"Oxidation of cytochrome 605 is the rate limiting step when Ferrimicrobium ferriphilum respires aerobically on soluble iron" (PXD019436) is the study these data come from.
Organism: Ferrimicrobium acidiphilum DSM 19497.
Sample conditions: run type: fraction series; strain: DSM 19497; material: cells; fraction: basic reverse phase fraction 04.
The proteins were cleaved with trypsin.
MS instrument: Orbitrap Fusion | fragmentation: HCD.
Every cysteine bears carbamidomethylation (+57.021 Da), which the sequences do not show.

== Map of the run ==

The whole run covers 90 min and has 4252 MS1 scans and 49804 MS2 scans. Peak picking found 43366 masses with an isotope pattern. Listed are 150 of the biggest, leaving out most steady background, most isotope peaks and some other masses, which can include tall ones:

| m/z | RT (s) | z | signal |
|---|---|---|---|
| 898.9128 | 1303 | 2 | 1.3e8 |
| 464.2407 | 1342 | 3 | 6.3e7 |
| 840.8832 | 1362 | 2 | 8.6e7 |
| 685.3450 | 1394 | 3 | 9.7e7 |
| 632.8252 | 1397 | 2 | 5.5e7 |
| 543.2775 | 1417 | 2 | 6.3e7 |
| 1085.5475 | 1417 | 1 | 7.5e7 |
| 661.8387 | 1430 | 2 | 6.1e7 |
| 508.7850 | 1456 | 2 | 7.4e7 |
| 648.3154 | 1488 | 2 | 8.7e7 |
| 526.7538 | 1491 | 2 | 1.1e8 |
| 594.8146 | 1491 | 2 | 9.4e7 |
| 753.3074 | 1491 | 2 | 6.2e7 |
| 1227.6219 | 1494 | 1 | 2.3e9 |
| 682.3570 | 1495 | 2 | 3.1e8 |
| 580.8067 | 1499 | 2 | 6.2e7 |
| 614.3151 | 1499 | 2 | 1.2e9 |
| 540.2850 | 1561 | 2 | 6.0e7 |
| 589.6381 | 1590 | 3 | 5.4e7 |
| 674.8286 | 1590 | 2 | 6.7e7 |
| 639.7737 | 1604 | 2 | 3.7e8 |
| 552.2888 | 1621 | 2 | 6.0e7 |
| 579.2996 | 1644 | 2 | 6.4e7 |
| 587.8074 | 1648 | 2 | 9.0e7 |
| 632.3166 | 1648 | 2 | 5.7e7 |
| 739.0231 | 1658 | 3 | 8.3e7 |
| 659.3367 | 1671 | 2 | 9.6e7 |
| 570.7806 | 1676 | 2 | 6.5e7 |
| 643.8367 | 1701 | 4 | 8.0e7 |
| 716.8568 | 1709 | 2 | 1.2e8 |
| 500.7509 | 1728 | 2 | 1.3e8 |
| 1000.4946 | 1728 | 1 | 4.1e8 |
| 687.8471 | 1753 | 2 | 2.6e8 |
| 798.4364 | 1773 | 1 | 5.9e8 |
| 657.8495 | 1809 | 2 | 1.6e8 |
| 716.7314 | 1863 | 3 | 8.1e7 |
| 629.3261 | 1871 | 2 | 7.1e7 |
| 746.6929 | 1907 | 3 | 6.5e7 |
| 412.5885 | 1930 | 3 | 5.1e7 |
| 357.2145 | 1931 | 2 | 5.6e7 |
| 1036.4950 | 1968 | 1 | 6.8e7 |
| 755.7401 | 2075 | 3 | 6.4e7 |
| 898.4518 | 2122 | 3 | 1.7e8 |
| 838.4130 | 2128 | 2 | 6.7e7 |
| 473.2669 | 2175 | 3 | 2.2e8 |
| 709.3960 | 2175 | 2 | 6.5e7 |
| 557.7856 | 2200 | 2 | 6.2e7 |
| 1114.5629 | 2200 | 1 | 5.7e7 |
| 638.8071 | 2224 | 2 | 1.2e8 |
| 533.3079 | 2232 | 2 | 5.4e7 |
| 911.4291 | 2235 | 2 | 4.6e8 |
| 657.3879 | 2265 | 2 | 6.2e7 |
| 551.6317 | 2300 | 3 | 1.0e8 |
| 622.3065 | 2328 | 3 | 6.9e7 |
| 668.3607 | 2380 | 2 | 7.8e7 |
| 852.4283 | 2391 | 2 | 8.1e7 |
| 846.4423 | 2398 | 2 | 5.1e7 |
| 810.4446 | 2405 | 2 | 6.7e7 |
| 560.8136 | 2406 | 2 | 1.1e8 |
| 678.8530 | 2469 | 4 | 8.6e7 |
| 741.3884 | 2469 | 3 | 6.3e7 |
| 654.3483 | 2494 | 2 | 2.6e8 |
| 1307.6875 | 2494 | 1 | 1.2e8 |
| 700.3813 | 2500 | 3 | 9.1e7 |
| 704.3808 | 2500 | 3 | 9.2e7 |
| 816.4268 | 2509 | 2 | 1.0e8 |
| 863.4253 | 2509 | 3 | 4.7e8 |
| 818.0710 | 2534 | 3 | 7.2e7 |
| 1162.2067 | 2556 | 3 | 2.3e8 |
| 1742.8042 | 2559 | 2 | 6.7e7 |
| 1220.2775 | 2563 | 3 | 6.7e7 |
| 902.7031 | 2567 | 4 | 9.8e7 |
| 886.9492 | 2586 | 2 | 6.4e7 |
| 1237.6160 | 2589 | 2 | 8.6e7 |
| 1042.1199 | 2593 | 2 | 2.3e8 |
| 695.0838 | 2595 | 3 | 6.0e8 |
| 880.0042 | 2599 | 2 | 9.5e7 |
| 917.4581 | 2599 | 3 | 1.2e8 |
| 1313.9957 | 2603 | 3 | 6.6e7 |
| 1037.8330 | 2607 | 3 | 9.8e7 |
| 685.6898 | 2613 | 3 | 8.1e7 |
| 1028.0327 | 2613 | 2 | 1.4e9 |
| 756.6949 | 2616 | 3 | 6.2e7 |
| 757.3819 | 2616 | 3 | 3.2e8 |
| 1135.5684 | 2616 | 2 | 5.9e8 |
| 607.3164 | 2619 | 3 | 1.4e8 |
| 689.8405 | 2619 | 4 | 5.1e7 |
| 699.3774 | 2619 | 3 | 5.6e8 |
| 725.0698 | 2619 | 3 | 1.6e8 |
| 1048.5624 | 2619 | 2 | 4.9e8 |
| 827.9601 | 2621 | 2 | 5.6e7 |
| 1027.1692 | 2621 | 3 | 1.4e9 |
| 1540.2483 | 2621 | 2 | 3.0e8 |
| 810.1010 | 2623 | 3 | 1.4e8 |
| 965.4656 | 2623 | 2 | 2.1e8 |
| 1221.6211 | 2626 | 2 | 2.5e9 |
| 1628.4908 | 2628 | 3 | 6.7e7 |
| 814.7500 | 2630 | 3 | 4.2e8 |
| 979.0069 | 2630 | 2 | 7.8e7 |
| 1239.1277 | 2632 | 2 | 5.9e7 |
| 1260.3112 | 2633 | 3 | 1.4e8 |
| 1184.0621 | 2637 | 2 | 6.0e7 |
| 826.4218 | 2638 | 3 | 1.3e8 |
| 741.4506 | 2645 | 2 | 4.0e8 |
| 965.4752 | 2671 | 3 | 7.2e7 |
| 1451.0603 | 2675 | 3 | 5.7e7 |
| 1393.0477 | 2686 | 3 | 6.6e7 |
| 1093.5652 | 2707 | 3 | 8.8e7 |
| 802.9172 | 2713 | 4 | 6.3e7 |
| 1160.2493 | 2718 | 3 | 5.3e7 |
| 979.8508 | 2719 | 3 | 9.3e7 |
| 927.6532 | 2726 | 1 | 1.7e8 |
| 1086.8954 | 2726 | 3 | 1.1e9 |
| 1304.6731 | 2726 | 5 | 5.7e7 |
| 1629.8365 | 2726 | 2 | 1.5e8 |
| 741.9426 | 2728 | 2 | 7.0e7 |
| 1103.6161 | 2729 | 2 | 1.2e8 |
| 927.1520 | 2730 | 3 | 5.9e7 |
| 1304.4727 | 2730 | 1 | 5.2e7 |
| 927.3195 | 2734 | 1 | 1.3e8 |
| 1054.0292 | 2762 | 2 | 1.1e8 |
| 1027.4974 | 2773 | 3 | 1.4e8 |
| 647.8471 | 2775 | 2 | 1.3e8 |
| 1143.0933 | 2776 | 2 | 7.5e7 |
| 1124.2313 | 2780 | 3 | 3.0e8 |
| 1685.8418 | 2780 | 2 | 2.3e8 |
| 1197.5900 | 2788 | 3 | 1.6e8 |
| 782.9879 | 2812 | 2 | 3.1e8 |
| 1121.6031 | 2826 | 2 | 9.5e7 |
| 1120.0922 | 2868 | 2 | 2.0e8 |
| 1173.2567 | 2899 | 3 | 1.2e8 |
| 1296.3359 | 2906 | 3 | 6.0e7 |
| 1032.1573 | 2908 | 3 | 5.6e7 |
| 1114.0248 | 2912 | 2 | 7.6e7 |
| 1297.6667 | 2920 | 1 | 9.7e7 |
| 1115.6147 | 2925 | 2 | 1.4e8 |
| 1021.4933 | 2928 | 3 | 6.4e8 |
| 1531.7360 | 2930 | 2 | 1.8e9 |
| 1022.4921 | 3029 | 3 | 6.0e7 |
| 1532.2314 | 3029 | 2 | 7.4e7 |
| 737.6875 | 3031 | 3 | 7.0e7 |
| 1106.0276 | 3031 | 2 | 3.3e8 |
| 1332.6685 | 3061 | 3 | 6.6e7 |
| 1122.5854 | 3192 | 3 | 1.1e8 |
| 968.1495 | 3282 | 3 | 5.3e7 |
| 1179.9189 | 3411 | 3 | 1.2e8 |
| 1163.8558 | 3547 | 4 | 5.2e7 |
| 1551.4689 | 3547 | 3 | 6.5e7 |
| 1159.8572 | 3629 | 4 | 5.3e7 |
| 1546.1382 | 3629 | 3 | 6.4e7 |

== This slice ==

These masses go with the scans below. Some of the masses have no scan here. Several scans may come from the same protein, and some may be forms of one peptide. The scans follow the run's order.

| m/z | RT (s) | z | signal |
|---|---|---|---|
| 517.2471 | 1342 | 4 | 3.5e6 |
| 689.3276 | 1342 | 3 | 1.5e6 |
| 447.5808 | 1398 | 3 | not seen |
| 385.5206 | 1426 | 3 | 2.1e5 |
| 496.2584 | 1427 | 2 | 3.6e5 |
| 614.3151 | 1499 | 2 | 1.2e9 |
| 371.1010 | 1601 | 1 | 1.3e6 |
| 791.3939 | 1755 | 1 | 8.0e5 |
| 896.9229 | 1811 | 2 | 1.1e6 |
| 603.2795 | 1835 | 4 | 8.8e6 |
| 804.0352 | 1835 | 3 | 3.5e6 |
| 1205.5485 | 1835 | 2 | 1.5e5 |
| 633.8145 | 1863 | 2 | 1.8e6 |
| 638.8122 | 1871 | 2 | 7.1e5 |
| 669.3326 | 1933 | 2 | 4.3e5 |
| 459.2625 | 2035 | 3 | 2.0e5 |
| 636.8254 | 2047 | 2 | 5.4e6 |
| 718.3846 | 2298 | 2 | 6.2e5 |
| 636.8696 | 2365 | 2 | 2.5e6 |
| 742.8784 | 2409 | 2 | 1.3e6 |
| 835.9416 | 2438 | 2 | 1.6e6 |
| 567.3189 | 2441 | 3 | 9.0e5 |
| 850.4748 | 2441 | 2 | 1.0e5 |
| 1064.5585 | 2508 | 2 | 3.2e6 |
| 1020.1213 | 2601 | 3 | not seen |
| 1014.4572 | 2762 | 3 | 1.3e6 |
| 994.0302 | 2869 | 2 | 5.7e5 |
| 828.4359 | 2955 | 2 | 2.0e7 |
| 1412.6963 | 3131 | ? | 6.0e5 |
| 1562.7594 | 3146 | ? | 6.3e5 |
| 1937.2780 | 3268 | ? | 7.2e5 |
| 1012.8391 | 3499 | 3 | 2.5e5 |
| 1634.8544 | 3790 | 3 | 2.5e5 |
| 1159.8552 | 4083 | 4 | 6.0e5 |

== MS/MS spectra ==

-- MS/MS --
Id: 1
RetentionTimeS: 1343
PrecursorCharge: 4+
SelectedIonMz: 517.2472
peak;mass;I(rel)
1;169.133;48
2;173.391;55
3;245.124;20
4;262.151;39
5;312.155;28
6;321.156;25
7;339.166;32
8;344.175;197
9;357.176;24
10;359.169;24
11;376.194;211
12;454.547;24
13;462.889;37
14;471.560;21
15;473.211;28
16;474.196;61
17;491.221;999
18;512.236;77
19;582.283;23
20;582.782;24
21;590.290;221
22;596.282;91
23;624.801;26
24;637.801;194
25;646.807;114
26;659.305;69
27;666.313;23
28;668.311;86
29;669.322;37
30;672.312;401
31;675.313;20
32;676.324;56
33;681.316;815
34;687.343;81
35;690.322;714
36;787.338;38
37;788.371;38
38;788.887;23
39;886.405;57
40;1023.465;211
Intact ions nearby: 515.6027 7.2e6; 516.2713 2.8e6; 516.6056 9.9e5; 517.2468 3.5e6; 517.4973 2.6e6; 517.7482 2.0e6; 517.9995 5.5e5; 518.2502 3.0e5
Sequence: WREEGEVHPATSPVDNSR (99%)
Protein: 4-(Hydroxymethyl)benzenesulfonate dehydrogenase TsaD1 (tsaD1, A0A0D8FVS9)
Assigned peaks:
m/z 262.151: y2
m/z 376.194: y3
m/z 491.221: y4
m/z 590.290: y5
m/z 687.343: y6
m/z 344.175: y6++
m/z 787.338: b6
m/z 886.405: b7
m/z 1023.465: b8
m/z 512.236: b8++
m/z 596.282: b10++
m/z 646.807: b11++
m/z 690.322: b12++
m/z 245.124: y2-NH3
m/z 359.169: y3-NH3
m/z 473.211: y4-H2O
m/z 474.196: y4-NH3
m/z 637.801: b11-H2O++
m/z 681.316: b12-H2O++
m/z 312.155: internal PVD
m/z 357.176: internal PATS

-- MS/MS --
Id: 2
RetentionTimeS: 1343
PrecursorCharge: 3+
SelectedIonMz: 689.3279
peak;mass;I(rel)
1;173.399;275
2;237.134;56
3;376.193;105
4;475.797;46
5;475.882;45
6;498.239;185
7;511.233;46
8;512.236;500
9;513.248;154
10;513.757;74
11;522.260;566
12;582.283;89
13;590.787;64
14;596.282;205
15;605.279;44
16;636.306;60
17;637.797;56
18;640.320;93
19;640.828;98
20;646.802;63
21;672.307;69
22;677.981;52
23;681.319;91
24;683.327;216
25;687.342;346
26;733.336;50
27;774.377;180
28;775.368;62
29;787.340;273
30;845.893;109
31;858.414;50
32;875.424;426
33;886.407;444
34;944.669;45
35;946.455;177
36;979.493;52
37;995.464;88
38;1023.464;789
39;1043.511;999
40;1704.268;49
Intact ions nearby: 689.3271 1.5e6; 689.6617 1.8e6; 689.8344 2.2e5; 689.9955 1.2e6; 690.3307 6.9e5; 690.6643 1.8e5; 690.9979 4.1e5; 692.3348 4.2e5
The same neutral mass as scan 1, at another charge and at about the same time. The peaks in common include scan 1's b6, b7, b8, b8++, b10++, b11++, y3 and y6.
Sequence: WREEGEVHPATSPVDNSR (90%)
Protein: 4-(Hydroxymethyl)benzenesulfonate dehydrogenase TsaD1 (tsaD1, A0A0D8FVS9)
Assigned peaks:
m/z 376.193: y3
m/z 687.342: y6
m/z 774.377: y7
m/z 875.424: y8
m/z 946.455: y9
m/z 1043.511: y10
m/z 522.260: y10++
m/z 590.787: y11++
m/z 640.320: y12++
m/z 787.340: b6
m/z 886.407: b7
m/z 1023.464: b8
m/z 512.236: b8++
m/z 596.282: b10++
m/z 646.802: b11++
m/z 845.893: b15++
m/z 513.248: y10-H2O++
m/z 582.283: y11-NH3++
m/z 637.797: b11-H2O++
m/z 681.319: b12-H2O++
m/z 858.414: a7
m/z 995.464: a8
m/z 683.327: precursor-H2O+++
m/z 237.134: internal VH

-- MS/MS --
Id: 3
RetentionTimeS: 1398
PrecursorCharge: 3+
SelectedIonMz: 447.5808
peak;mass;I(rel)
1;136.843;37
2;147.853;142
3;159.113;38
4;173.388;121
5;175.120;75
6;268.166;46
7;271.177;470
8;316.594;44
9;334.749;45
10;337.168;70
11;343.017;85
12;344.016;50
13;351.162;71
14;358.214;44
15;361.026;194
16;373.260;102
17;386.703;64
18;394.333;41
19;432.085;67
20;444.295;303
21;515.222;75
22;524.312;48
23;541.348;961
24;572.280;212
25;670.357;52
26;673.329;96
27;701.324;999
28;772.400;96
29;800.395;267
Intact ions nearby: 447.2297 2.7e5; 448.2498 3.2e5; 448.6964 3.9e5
Sequence: SVRNDEVPAVVR (99%)
Protein: Magnesium-chelatase 38 kDa subunit (bchI1, A0A0D8FSZ9)
Assigned peaks:
m/z 175.120: y1
m/z 373.260: y3
m/z 444.295: y4
m/z 541.348: y5
m/z 271.177: y5++
m/z 572.280: b5
m/z 701.324: b6
m/z 351.162: b6++
m/z 800.395: b7
m/z 159.113: a2
m/z 673.329: a6
m/z 772.400: a7
m/z 268.166: internal VPA
m/z 515.222: internal RNDE

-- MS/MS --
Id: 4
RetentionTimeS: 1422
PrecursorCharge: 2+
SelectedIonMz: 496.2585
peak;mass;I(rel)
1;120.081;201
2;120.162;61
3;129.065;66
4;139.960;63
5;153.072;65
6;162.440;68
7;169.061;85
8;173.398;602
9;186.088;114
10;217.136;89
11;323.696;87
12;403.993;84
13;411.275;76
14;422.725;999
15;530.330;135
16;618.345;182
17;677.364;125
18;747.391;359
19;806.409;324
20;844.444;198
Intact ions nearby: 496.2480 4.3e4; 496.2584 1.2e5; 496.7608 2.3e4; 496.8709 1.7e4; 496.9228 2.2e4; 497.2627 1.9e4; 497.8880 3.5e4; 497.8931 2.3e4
Sequence: FPETAEVAK (90%)
Protein: Thioredoxin (trxA1, A0A0D8FWZ9)
Assigned peaks:
m/z 618.345: y6
m/z 747.391: y7
m/z 844.444: y8
m/z 422.725: y8++
m/z 217.136: a2
m/z 120.081: immonium F

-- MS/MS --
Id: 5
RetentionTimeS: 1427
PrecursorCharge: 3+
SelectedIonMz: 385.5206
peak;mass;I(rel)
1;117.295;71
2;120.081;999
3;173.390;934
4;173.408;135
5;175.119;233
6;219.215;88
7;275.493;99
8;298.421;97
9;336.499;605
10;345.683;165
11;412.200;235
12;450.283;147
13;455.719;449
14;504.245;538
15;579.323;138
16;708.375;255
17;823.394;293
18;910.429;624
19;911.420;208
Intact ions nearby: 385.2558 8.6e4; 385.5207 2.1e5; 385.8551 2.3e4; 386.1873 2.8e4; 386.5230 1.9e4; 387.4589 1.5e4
Sequence: FPSDEEFKR (99%)
Protein: DUF262 domain-containing protein (FEAC_28740, A0A0D8FQI6)
Assigned peaks:
m/z 175.119: y1
m/z 450.283: y3
m/z 579.323: y4
m/z 708.375: y5
m/z 823.394: y6
m/z 412.200: y6++
m/z 910.429: y7
m/z 455.719: y7++
m/z 504.245: y8++
m/z 336.499: y8+++
m/z 345.683: y5-H2O++
m/z 120.081: immonium F

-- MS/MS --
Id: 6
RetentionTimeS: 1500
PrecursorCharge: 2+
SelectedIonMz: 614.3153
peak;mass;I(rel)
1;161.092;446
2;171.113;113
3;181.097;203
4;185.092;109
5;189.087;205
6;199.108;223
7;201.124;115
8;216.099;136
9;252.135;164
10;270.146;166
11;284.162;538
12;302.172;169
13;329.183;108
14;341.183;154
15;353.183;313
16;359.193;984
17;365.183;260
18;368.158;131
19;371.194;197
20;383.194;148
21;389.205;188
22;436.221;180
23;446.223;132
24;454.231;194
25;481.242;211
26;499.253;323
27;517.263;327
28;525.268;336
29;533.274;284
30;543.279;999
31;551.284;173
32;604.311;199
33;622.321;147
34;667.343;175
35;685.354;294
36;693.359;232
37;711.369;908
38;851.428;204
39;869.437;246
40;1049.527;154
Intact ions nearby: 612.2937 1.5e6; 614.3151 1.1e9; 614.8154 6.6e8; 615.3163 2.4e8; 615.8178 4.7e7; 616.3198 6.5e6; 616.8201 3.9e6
Sequence: none found

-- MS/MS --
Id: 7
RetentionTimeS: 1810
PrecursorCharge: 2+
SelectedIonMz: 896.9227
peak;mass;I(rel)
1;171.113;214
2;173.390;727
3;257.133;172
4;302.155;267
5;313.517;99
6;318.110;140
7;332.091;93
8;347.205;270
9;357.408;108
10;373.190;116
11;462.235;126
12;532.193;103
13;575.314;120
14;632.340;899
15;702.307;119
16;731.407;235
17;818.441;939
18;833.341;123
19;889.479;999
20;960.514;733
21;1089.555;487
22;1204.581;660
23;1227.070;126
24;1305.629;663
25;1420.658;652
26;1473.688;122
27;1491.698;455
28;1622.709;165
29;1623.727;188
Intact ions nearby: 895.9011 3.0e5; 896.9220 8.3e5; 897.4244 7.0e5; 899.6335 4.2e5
Sequence: AVMADTDEAASVGIDATR (99%)
Protein: High-affinity branched-chain amino acid transport system permease protein LivH (livH5, A0A0D8FQ05)
Assigned peaks:
m/z 347.205: y3
m/z 462.235: y4
m/z 575.314: y5
m/z 632.340: y6
m/z 731.407: y7
m/z 818.441: y8
m/z 889.479: y9
m/z 960.514: y10
m/z 1089.555: y11
m/z 1204.581: y12
m/z 1305.629: y13
m/z 1420.658: y14
m/z 1491.698: y15
m/z 171.113: b2
m/z 302.155: b3
m/z 373.190: b4
m/z 833.341: b8
m/z 1473.688: y15-H2O

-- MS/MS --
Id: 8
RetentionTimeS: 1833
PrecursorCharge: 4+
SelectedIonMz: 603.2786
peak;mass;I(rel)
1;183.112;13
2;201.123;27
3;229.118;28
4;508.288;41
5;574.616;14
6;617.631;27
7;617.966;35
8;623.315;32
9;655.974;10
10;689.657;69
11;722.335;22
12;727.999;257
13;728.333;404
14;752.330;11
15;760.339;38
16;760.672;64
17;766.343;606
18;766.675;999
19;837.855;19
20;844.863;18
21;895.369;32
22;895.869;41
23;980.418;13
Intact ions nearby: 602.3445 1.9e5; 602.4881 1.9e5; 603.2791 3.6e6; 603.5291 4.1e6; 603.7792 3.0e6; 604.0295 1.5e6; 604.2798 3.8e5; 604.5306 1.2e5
Sequence: IDDTDEERNREEWVDGIYR (99%)
Protein: Glutamate--tRNA ligase (gltX, A0A0D8FW12)
Assigned peaks:
m/z 508.288: y4
m/z 623.315: y5
m/z 574.616: y13+++
m/z 617.631: y14+++
m/z 655.974: y15+++
m/z 689.657: y16+++
m/z 727.999: y17+++
m/z 766.343: y18+++
m/z 229.118: b2
m/z 844.863: b13++
m/z 980.418: b16++
m/z 201.123: a2
m/z 617.966: y14+++ 13C
m/z 728.333: y17+++ 13C
m/z 766.675: y18+++ 13C

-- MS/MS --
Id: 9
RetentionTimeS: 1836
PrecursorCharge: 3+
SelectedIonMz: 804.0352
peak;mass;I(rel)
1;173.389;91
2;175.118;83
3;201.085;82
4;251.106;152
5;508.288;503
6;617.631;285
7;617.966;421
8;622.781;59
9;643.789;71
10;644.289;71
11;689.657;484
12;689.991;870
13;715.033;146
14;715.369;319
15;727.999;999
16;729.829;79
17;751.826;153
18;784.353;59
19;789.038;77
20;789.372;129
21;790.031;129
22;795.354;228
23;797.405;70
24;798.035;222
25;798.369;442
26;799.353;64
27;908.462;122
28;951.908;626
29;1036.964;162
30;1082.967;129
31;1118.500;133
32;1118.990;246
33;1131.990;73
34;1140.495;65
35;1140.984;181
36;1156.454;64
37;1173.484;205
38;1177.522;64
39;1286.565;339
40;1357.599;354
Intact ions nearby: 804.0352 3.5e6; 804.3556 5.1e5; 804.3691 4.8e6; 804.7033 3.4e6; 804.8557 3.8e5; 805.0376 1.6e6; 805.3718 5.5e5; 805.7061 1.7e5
Same neutral mass as scan 8, in a different charge state and at about the same time. The peaks in common include scan 8's y4, y16+++ and y17+++.
Sequence: IDDTDEERNREEWVDGIYR (90%)
Protein: Glutamate--tRNA ligase (gltX, A0A0D8FW12)
Assigned peaks:
m/z 175.118: y1
m/z 508.288: y4
m/z 908.462: y7
m/z 689.657: y16+++
m/z 727.999: y17+++
m/z 622.781: b10++
m/z 751.826: b12++
m/z 951.908: b15++
m/z 1036.964: b17++
m/z 1118.500: b18++
m/z 1082.967: y17-NH3++
m/z 1140.495: y18-NH3++
m/z 798.035: precursor-H2O+++
m/z 798.369: precursor-NH3+++
m/z 689.991: y16+++ 13C

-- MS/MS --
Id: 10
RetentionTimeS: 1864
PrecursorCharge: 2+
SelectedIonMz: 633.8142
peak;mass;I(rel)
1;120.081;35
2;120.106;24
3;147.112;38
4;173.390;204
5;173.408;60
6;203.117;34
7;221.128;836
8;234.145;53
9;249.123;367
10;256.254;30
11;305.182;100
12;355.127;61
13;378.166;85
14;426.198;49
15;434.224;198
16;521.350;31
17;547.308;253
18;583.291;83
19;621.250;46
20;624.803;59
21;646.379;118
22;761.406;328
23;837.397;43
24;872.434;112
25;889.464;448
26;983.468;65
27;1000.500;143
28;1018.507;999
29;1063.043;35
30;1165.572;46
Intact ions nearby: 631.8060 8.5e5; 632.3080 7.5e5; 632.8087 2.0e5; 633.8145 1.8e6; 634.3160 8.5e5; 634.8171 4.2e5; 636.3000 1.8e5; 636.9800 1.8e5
Sequence: TFEQDVIEASK (99%)
Protein: Thioredoxin (trxA1, A0A0D8FWZ9)
Assigned peaks:
m/z 147.112: y1
m/z 234.145: y2
m/z 305.182: y3
m/z 434.224: y4
m/z 547.308: y5
m/z 646.379: y6
m/z 761.406: y7
m/z 889.464: y8
m/z 1018.507: y9
m/z 1165.572: y10
m/z 583.291: y10++
m/z 249.123: b2
m/z 378.166: b3
m/z 621.250: b5
m/z 872.434: y8-NH3
m/z 1000.500: y9-H2O
m/z 221.128: a2
m/z 624.803: precursor-H2O++
m/z 120.081: immonium F

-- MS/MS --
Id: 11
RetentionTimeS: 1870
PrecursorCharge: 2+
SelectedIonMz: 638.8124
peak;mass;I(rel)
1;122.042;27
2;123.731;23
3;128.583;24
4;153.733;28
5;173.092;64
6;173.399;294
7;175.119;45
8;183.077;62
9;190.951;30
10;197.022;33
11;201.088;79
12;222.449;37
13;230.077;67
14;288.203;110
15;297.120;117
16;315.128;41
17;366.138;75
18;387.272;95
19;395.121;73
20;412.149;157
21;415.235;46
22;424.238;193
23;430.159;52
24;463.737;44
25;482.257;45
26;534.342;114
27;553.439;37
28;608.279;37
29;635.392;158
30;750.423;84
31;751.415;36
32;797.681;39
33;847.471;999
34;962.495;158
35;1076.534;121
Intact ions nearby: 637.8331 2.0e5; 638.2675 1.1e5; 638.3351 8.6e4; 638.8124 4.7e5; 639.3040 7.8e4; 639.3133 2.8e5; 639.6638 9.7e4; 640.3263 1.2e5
Sequence: EANDPDTFVLR (99%)
Protein: HTH-type transcriptional activator CmpR (cmpR2, A0A0D8FW82)
Assigned peaks:
m/z 175.119: y1
m/z 288.203: y2
m/z 387.272: y3
m/z 534.342: y4
m/z 635.392: y5
m/z 750.423: y6
m/z 847.471: y7
m/z 424.238: y7++
m/z 962.495: y8
m/z 1076.534: y9
m/z 201.088: b2
m/z 315.128: b3
m/z 430.159: b4
m/z 415.235: y7-H2O++
m/z 183.077: b2-H2O
m/z 297.120: b3-H2O
m/z 412.149: b4-H2O
m/z 173.092: a2
m/z 230.077: internal ND

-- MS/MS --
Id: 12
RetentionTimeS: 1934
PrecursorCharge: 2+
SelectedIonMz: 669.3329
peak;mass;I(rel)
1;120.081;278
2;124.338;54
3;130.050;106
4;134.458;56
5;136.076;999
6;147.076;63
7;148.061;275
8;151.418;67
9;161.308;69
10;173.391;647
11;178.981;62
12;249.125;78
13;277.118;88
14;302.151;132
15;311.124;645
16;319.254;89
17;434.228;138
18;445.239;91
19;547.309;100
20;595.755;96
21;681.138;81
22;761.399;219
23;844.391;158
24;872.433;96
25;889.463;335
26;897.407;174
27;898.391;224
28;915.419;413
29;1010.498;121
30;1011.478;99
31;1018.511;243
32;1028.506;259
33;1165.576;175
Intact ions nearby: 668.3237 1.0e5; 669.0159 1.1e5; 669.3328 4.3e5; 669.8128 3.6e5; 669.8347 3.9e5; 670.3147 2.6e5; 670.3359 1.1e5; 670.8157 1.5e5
Against scan 10, this peptide measures about 71.04 Da heavier. Shared peaks include scan 10's y4, y5, y7, y8, y9 and y10.
Sequence: ATFEQDVIEASK (99%)
Protein: Thioredoxin (trxA1, A0A0D8FWZ9)
Assigned peaks:
m/z 434.228: y4
m/z 547.309: y5
m/z 761.399: y7
m/z 889.463: y8
m/z 445.239: y8++
m/z 1018.511: y9
m/z 1165.576: y10
m/z 872.433: y8-NH3
m/z 302.151: b3-H2O
m/z 120.081: immonium F

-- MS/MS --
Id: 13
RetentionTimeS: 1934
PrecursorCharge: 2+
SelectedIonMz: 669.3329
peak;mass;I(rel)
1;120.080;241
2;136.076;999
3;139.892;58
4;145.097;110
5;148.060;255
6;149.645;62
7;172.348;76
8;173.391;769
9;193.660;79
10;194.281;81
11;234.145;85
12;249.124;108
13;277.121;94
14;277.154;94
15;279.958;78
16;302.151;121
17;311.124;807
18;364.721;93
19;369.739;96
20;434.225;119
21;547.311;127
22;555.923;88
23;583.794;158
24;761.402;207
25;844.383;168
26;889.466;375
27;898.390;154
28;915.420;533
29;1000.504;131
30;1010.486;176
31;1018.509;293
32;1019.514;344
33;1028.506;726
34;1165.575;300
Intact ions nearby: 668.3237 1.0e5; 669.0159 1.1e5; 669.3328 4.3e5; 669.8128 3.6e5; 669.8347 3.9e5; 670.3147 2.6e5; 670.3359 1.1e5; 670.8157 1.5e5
Same precursor as scan 12 and at about the same time. The peaks in common include scan 12's y4, y5, y7, y8, y9 and y10.
Sequence: ATFEQDVIEASK (99%)
Protein: Thioredoxin (trxA1, A0A0D8FWZ9)
Assigned peaks:
m/z 234.145: y2
m/z 434.225: y4
m/z 547.311: y5
m/z 761.402: y7
m/z 889.466: y8
m/z 1018.509: y9
m/z 1165.575: y10
m/z 1000.504: y9-H2O
m/z 302.151: b3-H2O
m/z 145.097: a2
m/z 120.080: immonium F
m/z 1019.514: y9 13C

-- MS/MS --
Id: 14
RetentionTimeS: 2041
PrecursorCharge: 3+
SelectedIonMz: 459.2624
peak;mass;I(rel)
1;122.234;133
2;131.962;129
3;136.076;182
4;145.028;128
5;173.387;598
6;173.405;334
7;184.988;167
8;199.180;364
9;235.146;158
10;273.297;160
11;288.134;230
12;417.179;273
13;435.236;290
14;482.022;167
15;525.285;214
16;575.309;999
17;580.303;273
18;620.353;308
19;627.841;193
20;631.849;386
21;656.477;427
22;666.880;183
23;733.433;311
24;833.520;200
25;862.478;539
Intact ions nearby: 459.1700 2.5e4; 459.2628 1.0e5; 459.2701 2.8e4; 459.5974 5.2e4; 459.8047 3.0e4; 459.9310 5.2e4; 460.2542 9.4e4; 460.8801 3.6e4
Sequence: LLTWEIGKPYR (99%)
Protein: 4-(Hydroxymethyl)benzenesulfonate dehydrogenase TsaD1 (tsaD1, A0A0D8FVS9)
Assigned peaks:
m/z 435.236: y3
m/z 620.353: y5
m/z 733.433: y6
m/z 862.478: y7
m/z 575.309: y9++
m/z 631.849: y10++
m/z 199.180: a2
m/z 288.134: internal TW
m/z 417.179: internal TWE
m/z 136.076: immonium Y

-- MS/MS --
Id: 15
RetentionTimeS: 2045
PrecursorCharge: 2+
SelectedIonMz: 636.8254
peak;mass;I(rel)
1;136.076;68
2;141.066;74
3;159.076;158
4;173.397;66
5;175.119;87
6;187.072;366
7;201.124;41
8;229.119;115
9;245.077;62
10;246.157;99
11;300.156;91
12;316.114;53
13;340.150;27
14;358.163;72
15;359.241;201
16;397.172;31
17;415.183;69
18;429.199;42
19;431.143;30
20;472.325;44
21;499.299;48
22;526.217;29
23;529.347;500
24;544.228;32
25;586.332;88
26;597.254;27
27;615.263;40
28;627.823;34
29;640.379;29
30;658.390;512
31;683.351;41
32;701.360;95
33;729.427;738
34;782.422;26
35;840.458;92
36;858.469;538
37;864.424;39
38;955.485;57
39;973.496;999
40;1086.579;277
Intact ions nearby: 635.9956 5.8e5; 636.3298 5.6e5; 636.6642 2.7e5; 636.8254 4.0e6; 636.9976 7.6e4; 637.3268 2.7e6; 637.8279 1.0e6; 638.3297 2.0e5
Sequence: GELDEAEGILAR (99%)
Protein: Thioredoxin (trxA1, A0A0D8FWZ9)
Assigned peaks:
m/z 175.119: y1
m/z 246.157: y2
m/z 359.241: y3
m/z 472.325: y4
m/z 529.347: y5
m/z 658.390: y6
m/z 729.427: y7
m/z 858.469: y8
m/z 973.496: y9
m/z 1086.579: y10
m/z 187.072: b2
m/z 300.156: b3
m/z 415.183: b4
m/z 544.228: b5
m/z 615.263: b6
m/z 640.379: y6-H2O
m/z 840.458: y8-H2O
m/z 955.485: y9-H2O
m/z 397.172: b4-H2O
m/z 526.217: b5-H2O
m/z 597.254: b6-H2O
m/z 159.076: a2
m/z 627.823: precursor-H2O++
m/z 201.124: internal LD-CO
m/z 229.119: internal LD
m/z 245.077: internal DE
m/z 316.114: internal DEA
m/z 340.150: internal ELD-H2O
m/z 358.163: internal ELD
m/z 429.199: internal LDEA
Probably mixed in: TYVHVTVLEYDSGGPLR (3+), giving y5 499.299, y6 586.332, b6 701.360, y8 864.424

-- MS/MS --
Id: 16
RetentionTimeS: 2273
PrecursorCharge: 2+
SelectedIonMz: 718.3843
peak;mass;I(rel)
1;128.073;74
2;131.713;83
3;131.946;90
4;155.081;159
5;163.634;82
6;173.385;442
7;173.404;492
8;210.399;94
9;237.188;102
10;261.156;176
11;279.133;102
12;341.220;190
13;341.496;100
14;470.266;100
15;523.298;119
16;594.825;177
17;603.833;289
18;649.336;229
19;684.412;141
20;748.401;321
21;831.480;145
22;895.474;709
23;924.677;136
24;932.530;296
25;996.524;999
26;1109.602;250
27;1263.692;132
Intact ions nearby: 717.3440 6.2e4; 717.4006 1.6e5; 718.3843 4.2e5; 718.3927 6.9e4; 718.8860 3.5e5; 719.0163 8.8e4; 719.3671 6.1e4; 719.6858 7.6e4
Sequence: ATGPLTFVM[Oxidation]QLNK (99%)
Protein: Oligopeptide-binding protein AppA (appA1, A0A0D8FR19)
Assigned peaks:
m/z 261.156: y2
m/z 649.336: y5
m/z 748.401: y6
m/z 895.474: y7
m/z 996.524: y8
m/z 1109.602: y9
m/z 603.833: y10++
m/z 1263.692: y11
m/z 831.480: y7-CH4SO
m/z 594.825: y10-H2O++
m/z 155.081: b2-H2O

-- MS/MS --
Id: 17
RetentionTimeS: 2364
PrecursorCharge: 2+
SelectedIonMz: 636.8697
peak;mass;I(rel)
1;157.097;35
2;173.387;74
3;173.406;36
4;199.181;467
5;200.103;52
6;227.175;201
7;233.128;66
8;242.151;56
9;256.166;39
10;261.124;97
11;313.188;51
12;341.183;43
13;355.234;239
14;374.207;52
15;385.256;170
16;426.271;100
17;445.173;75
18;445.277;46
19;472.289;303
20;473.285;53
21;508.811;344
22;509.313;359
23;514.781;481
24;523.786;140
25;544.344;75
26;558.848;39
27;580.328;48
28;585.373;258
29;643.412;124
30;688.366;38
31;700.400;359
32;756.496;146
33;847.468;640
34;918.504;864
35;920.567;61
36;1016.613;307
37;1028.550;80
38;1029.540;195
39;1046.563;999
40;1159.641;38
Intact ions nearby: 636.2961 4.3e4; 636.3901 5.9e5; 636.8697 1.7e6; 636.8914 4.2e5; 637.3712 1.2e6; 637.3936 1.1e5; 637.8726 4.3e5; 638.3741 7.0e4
Sequence: IIQAFDLSPLR (99%)
Protein: Putative lipoate-protein ligase A (lplA, A0A0D8FUS8)
Assigned peaks:
m/z 385.256: y3
m/z 472.289: y4
m/z 585.373: y5
m/z 700.400: y6
m/z 847.468: y7
m/z 918.504: y8
m/z 1046.563: y9
m/z 523.786: y9++
m/z 1159.641: y10
m/z 580.328: y10++
m/z 227.175: b2
m/z 355.234: b3
m/z 426.271: b4
m/z 688.366: b6
m/z 1028.550: y9-H2O
m/z 1029.540: y9-NH3
m/z 514.781: y9-H2O++
m/z 199.181: a2
m/z 200.103: internal QA
m/z 242.151: internal IQ
m/z 313.188: internal IQA

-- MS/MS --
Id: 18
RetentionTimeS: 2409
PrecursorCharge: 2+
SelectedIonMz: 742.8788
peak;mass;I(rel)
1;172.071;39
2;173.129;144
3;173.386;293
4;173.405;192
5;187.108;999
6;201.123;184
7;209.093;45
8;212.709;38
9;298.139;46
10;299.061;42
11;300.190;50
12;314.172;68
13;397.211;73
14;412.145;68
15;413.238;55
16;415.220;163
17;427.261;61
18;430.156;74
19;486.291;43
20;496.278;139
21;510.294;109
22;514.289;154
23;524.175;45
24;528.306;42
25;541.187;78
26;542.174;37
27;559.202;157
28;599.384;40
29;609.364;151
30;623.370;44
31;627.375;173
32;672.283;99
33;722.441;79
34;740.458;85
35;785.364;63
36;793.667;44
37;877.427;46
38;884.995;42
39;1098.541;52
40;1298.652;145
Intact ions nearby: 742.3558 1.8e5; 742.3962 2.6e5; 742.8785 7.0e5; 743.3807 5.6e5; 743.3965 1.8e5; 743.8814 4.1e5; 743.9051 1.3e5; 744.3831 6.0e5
Sequence: TVVDVLIEEGNEPA (99%)
Protein: Thioredoxin (trxA1, A0A0D8FWZ9)
Assigned peaks:
m/z 187.108: y2
m/z 201.123: b2
m/z 300.190: b3
m/z 415.220: b4
m/z 514.289: b5
m/z 627.375: b6
m/z 740.458: b7
m/z 1298.652: b12
m/z 298.139: y3-H2O
m/z 397.211: b4-H2O
m/z 496.278: b5-H2O
m/z 609.364: b6-H2O
m/z 722.441: b7-H2O
m/z 173.129: a2
m/z 486.291: a5
m/z 172.071: internal GN
m/z 314.172: internal VVD
m/z 413.238: internal VVDV
m/z 430.156: internal EEGN

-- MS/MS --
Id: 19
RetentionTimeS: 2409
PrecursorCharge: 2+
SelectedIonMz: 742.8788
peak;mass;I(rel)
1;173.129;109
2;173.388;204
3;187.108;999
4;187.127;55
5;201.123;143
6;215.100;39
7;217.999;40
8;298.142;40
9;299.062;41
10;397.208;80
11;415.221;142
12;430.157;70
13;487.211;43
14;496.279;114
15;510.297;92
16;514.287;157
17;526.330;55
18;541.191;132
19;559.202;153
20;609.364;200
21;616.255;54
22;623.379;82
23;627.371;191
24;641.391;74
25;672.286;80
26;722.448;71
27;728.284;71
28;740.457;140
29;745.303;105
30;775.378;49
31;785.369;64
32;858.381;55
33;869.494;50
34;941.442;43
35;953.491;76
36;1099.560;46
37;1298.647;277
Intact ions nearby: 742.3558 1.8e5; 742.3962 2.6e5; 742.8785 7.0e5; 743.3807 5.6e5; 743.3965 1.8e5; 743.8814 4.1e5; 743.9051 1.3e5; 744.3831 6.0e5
The same precursor as scan 18 and at about the same time. The peaks in common include scan 18's b2, b4, b5, b6, b7, b12 and y2.
Sequence: TVVDVLIEEGNEPA (99%)
Protein: Thioredoxin (trxA1, A0A0D8FWZ9)
Assigned peaks:
m/z 187.108: y2
m/z 487.211: y5
m/z 616.255: y6
m/z 745.303: y7
m/z 858.381: y8
m/z 201.123: b2
m/z 415.221: b4
m/z 514.287: b5
m/z 627.371: b6
m/z 740.457: b7
m/z 869.494: b8
m/z 1298.647: b12
m/z 298.142: y3-H2O
m/z 728.284: y7-NH3
m/z 397.208: b4-H2O
m/z 496.279: b5-H2O
m/z 609.364: b6-H2O
m/z 722.448: b7-H2O
m/z 173.129: a2
m/z 430.157: internal EEGN

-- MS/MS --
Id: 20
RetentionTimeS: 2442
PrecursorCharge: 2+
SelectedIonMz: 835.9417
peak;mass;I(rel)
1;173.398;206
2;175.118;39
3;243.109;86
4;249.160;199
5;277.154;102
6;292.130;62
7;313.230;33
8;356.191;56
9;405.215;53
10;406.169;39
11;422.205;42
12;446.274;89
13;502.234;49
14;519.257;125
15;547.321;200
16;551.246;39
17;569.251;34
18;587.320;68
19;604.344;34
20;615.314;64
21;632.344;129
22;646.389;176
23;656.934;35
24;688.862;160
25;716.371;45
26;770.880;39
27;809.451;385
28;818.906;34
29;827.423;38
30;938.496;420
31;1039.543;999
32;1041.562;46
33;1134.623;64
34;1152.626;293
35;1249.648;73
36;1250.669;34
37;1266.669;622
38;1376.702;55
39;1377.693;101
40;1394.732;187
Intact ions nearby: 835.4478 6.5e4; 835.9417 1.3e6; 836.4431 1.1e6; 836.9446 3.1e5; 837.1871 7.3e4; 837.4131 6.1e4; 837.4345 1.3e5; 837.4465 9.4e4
Sequence: LYQNLTEYVTSIAR (99%)
Protein: Putative lipoate-protein ligase A (lplA, A0A0D8FUS8)
Assigned peaks:
m/z 175.118: y1
m/z 446.274: y4
m/z 547.321: y5
m/z 646.389: y6
m/z 809.451: y7
m/z 938.496: y8
m/z 1039.543: y9
m/z 1152.626: y10
m/z 1266.669: y11
m/z 1394.732: y12
m/z 277.154: b2
m/z 405.215: b3
m/z 519.257: b4
m/z 632.344: b5
m/z 1134.623: y10-H2O
m/z 1249.648: y11-NH3
m/z 1377.693: y12-NH3
m/z 688.862: y12-H2O++
m/z 770.880: y13-NH3++
m/z 502.234: b4-NH3
m/z 615.314: b5-NH3
m/z 249.160: a2
m/z 604.344: a5
m/z 827.423: precursor-NH3++
m/z 243.109: internal QN
m/z 292.130: internal YQ
m/z 356.191: internal QNL

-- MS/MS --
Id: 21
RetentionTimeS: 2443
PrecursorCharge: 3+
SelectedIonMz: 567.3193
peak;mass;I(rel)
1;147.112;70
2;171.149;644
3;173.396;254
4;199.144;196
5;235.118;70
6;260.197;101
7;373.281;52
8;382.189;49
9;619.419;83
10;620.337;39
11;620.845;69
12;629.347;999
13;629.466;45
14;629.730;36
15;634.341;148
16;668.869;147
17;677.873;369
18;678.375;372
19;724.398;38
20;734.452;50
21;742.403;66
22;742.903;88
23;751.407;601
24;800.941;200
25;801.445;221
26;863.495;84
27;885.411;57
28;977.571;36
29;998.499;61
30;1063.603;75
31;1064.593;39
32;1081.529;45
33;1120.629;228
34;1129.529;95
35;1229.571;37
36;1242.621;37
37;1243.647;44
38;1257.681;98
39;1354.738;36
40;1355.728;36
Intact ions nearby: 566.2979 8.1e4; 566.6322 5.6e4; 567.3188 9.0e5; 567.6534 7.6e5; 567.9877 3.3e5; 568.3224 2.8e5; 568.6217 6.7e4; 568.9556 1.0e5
Sequence: VVFPHGSIEDFVILK (99%)
Protein: Glutamate--tRNA ligase (gltX, A0A0D8FW12)
Assigned peaks:
m/z 147.112: y1
m/z 260.197: y2
m/z 373.281: y3
m/z 619.419: y5
m/z 734.452: y6
m/z 863.495: y7
m/z 1063.603: y9
m/z 1120.629: y10
m/z 1257.681: y11
m/z 629.347: y11++
m/z 1354.738: y12
m/z 677.873: y12++
m/z 751.407: y13++
m/z 800.941: y14++
m/z 199.144: b2
m/z 1081.529: b10
m/z 620.337: y11-H2O++
m/z 668.869: y12-H2O++
m/z 742.403: y13-H2O++
m/z 742.903: y13-NH3++
m/z 171.149: a2
m/z 235.118: internal PH
m/z 382.189: internal FPH
m/z 678.375: y12++ 13C
m/z 801.445: y14++ 13C

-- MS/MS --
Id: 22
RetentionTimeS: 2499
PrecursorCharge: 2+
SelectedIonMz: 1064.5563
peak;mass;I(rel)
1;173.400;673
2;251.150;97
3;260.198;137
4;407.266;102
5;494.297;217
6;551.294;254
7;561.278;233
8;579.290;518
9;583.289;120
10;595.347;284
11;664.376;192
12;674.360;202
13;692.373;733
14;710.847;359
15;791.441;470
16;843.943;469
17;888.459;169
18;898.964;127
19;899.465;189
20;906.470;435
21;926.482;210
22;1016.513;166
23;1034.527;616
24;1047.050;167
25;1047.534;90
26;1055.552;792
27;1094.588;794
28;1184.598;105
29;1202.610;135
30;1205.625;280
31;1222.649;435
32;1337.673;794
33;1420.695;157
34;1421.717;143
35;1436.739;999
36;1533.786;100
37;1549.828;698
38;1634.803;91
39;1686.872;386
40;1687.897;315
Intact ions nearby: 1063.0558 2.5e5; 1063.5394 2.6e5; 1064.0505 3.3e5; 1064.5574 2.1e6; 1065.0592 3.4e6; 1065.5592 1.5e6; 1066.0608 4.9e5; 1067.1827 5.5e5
Sequence: unidentified

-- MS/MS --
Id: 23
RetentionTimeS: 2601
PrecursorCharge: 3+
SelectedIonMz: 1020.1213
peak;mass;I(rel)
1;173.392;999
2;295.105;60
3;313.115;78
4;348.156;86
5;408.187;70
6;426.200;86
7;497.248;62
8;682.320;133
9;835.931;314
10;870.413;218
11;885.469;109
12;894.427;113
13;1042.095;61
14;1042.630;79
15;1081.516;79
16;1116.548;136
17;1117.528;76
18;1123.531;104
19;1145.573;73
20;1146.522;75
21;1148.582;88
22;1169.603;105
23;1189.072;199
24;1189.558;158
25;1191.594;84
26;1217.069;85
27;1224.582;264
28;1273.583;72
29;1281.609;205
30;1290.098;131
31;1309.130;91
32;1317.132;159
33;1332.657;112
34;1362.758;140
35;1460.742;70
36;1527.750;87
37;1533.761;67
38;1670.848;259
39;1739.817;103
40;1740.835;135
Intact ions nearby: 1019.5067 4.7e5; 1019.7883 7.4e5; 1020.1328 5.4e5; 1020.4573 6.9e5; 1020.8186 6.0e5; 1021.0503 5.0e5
Sequence: FAEMMGCAM[Oxidation]NEVPLQYGEVSHWIWR via the M+1 peak (85%); or another sequence or form (15%)
Protein: ER-bound oxygenase mpaB/mpaB'/Rubber oxygenase catalytic domain-containing protein (FEAC_25090, A0A0D8FU16)
Assigned peaks:
m/z 1169.603: y9
m/z 1332.657: y10
m/z 1460.742: y11
m/z 1670.848: y13
m/z 835.931: y13++
m/z 885.469: y14++
m/z 1224.582: y20++
m/z 1290.098: y21++
m/z 348.156: b3

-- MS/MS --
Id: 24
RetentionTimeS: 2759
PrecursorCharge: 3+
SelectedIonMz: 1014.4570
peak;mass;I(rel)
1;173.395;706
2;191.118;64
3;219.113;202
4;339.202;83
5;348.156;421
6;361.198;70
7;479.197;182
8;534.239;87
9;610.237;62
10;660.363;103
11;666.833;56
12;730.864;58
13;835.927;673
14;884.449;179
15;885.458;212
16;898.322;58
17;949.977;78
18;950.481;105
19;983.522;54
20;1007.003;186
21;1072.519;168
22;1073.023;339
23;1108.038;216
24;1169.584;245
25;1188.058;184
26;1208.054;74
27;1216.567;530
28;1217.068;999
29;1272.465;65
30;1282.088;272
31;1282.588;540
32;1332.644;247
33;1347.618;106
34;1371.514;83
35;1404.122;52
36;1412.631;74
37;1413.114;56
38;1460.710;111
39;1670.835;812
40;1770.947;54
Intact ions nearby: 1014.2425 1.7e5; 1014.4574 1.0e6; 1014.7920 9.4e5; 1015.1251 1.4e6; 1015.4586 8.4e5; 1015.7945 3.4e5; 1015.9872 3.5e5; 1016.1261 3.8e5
Sequence: FAEMMGCAMNEVPLQYGEVSHWIWR (99%)
Protein: ER-bound oxygenase mpaB/mpaB'/Rubber oxygenase catalytic domain-containing protein (FEAC_25090, A0A0D8FU16)
Assigned peaks:
m/z 361.198: y2
m/z 660.363: y4
m/z 884.449: y6
m/z 983.522: y7
m/z 1169.584: y9
m/z 1332.644: y10
m/z 666.833: y10++
m/z 1460.710: y11
m/z 730.864: y11++
m/z 1670.835: y13
m/z 835.927: y13++
m/z 885.458: y14++
m/z 949.977: y15++
m/z 1007.003: y16++
m/z 1072.519: y17++
m/z 1108.038: y18++
m/z 1188.058: y19++
m/z 1216.567: y20++
m/z 1282.088: y21++
m/z 1347.618: y22++
m/z 219.113: b2
m/z 348.156: b3
m/z 479.197: b4
m/z 610.237: b5
m/z 898.322: b8
m/z 1272.465: b11
m/z 1371.514: b12
m/z 1208.054: y20-NH3++
m/z 191.118: a2
m/z 339.202: internal PLQ
m/z 950.481: y15++ 13C
m/z 1073.023: y17++ 13C
m/z 1217.068: y20++ 13C
m/z 1282.588: y21++ 13C

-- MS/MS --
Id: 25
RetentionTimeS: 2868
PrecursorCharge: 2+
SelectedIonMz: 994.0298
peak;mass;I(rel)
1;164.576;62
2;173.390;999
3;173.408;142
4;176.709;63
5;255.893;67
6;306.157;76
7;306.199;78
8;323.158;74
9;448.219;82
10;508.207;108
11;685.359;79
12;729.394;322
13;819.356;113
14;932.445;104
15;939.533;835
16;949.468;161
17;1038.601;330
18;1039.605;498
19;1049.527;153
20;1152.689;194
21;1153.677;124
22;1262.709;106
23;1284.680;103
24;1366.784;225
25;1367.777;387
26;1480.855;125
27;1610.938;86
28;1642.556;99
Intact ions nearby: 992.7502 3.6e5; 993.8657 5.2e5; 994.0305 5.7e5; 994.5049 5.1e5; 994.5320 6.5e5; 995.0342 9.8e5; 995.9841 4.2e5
Sequence: TYNELSQLVPLPLAWDK (90%)
Protein: Oligopeptide-binding protein AppA (appA1, A0A0D8FR19)
Assigned peaks:
m/z 448.219: y3
m/z 729.394: y6
m/z 939.533: y8
m/z 1038.601: y9
m/z 1366.784: y12
m/z 508.207: b4
m/z 949.468: b8
m/z 1262.709: y11-NH3
m/z 819.356: b7-NH3
m/z 932.445: b8-NH3

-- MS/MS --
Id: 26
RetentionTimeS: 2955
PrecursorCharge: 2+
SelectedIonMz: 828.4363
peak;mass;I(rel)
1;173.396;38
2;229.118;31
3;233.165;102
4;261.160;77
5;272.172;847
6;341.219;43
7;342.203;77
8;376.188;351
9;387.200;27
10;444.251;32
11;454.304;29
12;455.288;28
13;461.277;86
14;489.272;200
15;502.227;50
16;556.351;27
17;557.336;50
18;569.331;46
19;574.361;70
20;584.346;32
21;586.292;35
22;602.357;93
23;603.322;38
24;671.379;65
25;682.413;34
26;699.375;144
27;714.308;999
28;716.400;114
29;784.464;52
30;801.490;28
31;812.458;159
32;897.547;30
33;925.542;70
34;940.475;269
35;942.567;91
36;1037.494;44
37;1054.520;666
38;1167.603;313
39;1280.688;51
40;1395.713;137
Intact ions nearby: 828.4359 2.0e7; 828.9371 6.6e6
Sequence: FLDLLNLLPDDDPR (99%)
Protein: Thioredoxin (trxA1, A0A0D8FWZ9)
Assigned peaks:
m/z 272.172: y2
m/z 387.200: y3
m/z 502.227: y4
m/z 714.308: y6
m/z 940.475: y8
m/z 1054.520: y9
m/z 1167.603: y10
m/z 1280.688: y11
m/z 1395.713: y12
m/z 261.160: b2
m/z 376.188: b3
m/z 489.272: b4
m/z 602.357: b5
m/z 716.400: b6
m/z 942.567: b8
m/z 1037.494: y9-NH3
m/z 584.346: b5-H2O
m/z 699.375: b6-NH3
m/z 812.458: b7-NH3
m/z 925.542: b8-NH3
m/z 233.165: a2
m/z 461.277: a4
m/z 574.361: a5
m/z 229.118: internal LD
m/z 341.219: internal LLN
m/z 342.203: internal LDL
m/z 454.304: internal LLNL
m/z 455.288: internal LDLL

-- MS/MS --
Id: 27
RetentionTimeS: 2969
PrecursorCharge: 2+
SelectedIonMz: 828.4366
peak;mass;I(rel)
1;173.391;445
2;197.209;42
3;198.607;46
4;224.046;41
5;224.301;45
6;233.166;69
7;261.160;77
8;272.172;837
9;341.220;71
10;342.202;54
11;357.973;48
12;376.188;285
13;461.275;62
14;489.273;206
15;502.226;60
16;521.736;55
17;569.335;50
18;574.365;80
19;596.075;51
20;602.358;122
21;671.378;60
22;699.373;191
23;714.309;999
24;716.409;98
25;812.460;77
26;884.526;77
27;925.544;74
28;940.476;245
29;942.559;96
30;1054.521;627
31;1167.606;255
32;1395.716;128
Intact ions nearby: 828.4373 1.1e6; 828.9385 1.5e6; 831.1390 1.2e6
Same precursor as scan 26 and at about the same time. Recurring here: scan 26's b8, y2, y4, y6, y8, y9, y10 and y12.
Sequence: FLDLLNLLPDDDPR (99%)
Protein: Thioredoxin (trxA1, A0A0D8FWZ9)
Assigned peaks:
m/z 272.172: y2
m/z 502.226: y4
m/z 714.309: y6
m/z 940.476: y8
m/z 1054.521: y9
m/z 1167.606: y10
m/z 1395.716: y12
m/z 261.160: b2
m/z 376.188: b3
m/z 489.273: b4
m/z 602.358: b5
m/z 942.559: b8
m/z 699.373: b6-NH3
m/z 812.460: b7-NH3
m/z 925.544: b8-NH3
m/z 233.166: a2
m/z 461.275: a4
m/z 574.365: a5
m/z 341.220: internal LLN
m/z 342.202: internal LDL

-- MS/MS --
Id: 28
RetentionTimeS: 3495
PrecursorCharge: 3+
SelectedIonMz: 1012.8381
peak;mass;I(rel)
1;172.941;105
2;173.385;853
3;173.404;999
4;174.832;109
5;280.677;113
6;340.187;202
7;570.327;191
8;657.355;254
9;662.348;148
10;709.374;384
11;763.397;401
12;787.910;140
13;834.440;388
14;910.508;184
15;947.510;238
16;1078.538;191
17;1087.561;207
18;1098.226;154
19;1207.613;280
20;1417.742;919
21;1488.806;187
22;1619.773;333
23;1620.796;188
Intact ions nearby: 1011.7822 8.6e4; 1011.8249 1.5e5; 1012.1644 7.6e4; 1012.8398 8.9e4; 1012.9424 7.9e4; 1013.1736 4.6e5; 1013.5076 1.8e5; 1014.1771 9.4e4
Sequence: TLVQQSPGVSASDMFAPLEMIATELASSR (90%)
Protein: Putative lipoate-protein ligase A (lplA, A0A0D8FUS8)
Assigned peaks:
m/z 662.348: y6
m/z 763.397: y7
m/z 834.440: y8
m/z 947.510: y9
m/z 1078.538: y10
m/z 1207.613: y11
m/z 1417.742: y13
m/z 709.374: y13++
m/z 570.327: b5
m/z 657.355: b6
m/z 910.508: b9
m/z 1619.773: b16
m/z 340.187: internal PLE

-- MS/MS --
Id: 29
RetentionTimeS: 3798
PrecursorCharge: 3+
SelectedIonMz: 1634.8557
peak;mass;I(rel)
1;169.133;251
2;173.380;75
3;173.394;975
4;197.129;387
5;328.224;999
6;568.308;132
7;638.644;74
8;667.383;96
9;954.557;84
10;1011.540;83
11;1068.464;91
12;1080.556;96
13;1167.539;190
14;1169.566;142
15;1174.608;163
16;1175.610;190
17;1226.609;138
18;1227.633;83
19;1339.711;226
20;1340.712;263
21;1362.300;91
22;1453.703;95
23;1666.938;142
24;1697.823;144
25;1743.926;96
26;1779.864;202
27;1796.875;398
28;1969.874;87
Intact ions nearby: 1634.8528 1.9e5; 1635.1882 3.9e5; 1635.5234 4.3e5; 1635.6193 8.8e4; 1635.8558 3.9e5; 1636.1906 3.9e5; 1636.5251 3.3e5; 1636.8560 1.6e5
Sequence: no confident match

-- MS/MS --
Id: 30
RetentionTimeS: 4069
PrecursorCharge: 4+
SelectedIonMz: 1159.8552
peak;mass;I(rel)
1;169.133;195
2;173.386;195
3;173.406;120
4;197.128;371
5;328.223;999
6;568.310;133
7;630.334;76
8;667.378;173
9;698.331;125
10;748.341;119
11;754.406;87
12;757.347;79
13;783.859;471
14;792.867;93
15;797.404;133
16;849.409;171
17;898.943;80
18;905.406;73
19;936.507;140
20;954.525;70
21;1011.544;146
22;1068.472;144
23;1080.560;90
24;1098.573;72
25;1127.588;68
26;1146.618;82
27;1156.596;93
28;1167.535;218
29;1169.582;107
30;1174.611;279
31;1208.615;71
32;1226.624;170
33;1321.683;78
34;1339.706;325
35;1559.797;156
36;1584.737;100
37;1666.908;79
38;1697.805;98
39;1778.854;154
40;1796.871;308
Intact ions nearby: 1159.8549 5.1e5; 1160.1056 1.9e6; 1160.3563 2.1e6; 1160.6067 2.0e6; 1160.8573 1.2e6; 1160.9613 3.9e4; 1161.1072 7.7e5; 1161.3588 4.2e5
Sequence: not identified

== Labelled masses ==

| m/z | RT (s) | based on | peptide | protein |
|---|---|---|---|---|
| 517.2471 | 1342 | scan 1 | WREEGEVHPATSPVDNSR | tsaD1 |
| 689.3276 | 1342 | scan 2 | WREEGEVHPATSPVDNSR | tsaD1 |
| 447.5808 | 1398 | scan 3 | SVRNDEVPAVVR | bchI1 |
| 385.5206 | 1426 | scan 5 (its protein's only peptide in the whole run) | FPSDEEFKR | DUF262 domain-containing protein (A0A0D8FQI6) (rests on one peptide) |
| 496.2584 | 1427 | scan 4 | FPETAEVAK | trxA1 |
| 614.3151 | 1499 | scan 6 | unknown | - |
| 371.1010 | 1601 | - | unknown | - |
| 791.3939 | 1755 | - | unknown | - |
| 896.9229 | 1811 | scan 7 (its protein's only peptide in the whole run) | AVMADTDEAASVGIDATR | livH5 (rests on one peptide) |
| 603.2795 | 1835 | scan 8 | IDDTDEERNREEWVDGIYR | gltX |
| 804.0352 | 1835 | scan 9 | IDDTDEERNREEWVDGIYR | gltX |
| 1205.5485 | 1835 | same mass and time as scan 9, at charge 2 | IDDTDEERNREEWVDGIYR | gltX |
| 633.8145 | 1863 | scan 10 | TFEQDVIEASK | trxA1 |
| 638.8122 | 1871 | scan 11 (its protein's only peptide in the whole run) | EANDPDTFVLR | cmpR2 (rests on one peptide) |
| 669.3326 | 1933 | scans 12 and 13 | ATFEQDVIEASK | trxA1 |
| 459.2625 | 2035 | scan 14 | LLTWEIGKPYR | tsaD1 |
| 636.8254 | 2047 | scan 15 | GELDEAEGILAR | trxA1 |
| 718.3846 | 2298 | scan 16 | ATGPLTFVM[Oxidation]QLNK | appA1 |
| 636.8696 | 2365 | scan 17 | IIQAFDLSPLR | lplA |
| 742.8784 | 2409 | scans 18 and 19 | TVVDVLIEEGNEPA | trxA1 |
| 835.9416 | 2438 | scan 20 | LYQNLTEYVTSIAR | lplA |
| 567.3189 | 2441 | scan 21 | VVFPHGSIEDFVILK | gltX |
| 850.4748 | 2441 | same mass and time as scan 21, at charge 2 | VVFPHGSIEDFVILK | gltX |
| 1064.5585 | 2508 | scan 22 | unknown | - |
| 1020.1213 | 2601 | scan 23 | FAEMMGCAM[Oxidation]NEVPLQYGEVSHWIWR via the M+1 peak | ER-bound oxygenase mpaB/mpaB'/Rubber oxygenase catalytic domain-containing protein (A0A0D8FU16) |
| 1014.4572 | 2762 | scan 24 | FAEMMGCAMNEVPLQYGEVSHWIWR | ER-bound oxygenase mpaB/mpaB'/Rubber oxygenase catalytic domain-containing protein (A0A0D8FU16) |
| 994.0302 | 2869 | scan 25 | TYNELSQLVPLPLAWDK | appA1 |
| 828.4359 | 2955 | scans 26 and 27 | FLDLLNLLPDDDPR | trxA1 |
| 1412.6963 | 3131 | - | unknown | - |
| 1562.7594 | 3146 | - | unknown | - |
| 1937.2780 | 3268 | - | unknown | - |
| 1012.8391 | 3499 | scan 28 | TLVQQSPGVSASDMFAPLEMIATELASSR | lplA |
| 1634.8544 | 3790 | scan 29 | unknown | - |
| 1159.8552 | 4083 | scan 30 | unknown | - |

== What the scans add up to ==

- Scans 1, 2 and 14: 2 peptides of 4-(Hydroxymethyl)benzenesulfonate dehydrogenase TsaD1 (tsaD1, A0A0D8FVS9). These scans cover residues 37-54 and 109-119 of its 512 residues.
- Scans 4, 10, 12, 13, 15, 18, 19, 26 and 27: 6 peptides of Thioredoxin (trxA1, A0A0D8FWZ9). These scans cover residues 8-19, 111-124, 150-170 and 211-224 of its 237 residues.
- Scans 8, 9 and 21: 2 peptides of Glutamate--tRNA ligase (gltX, A0A0D8FW12). These scans cover residues 45-63 and 157-171 of its 468 residues.
- Scans 16 and 25: 2 peptides of Oligopeptide-binding protein AppA (appA1, A0A0D8FR19). These scans cover residues 165-177 and 185-201 of its 615 residues.
- Scans 17, 20 and 28: 3 peptides of Putative lipoate-protein ligase A (lplA, A0A0D8FUS8). These scans cover residues 9-19, 184-197 and 335-363 of its 363 residues.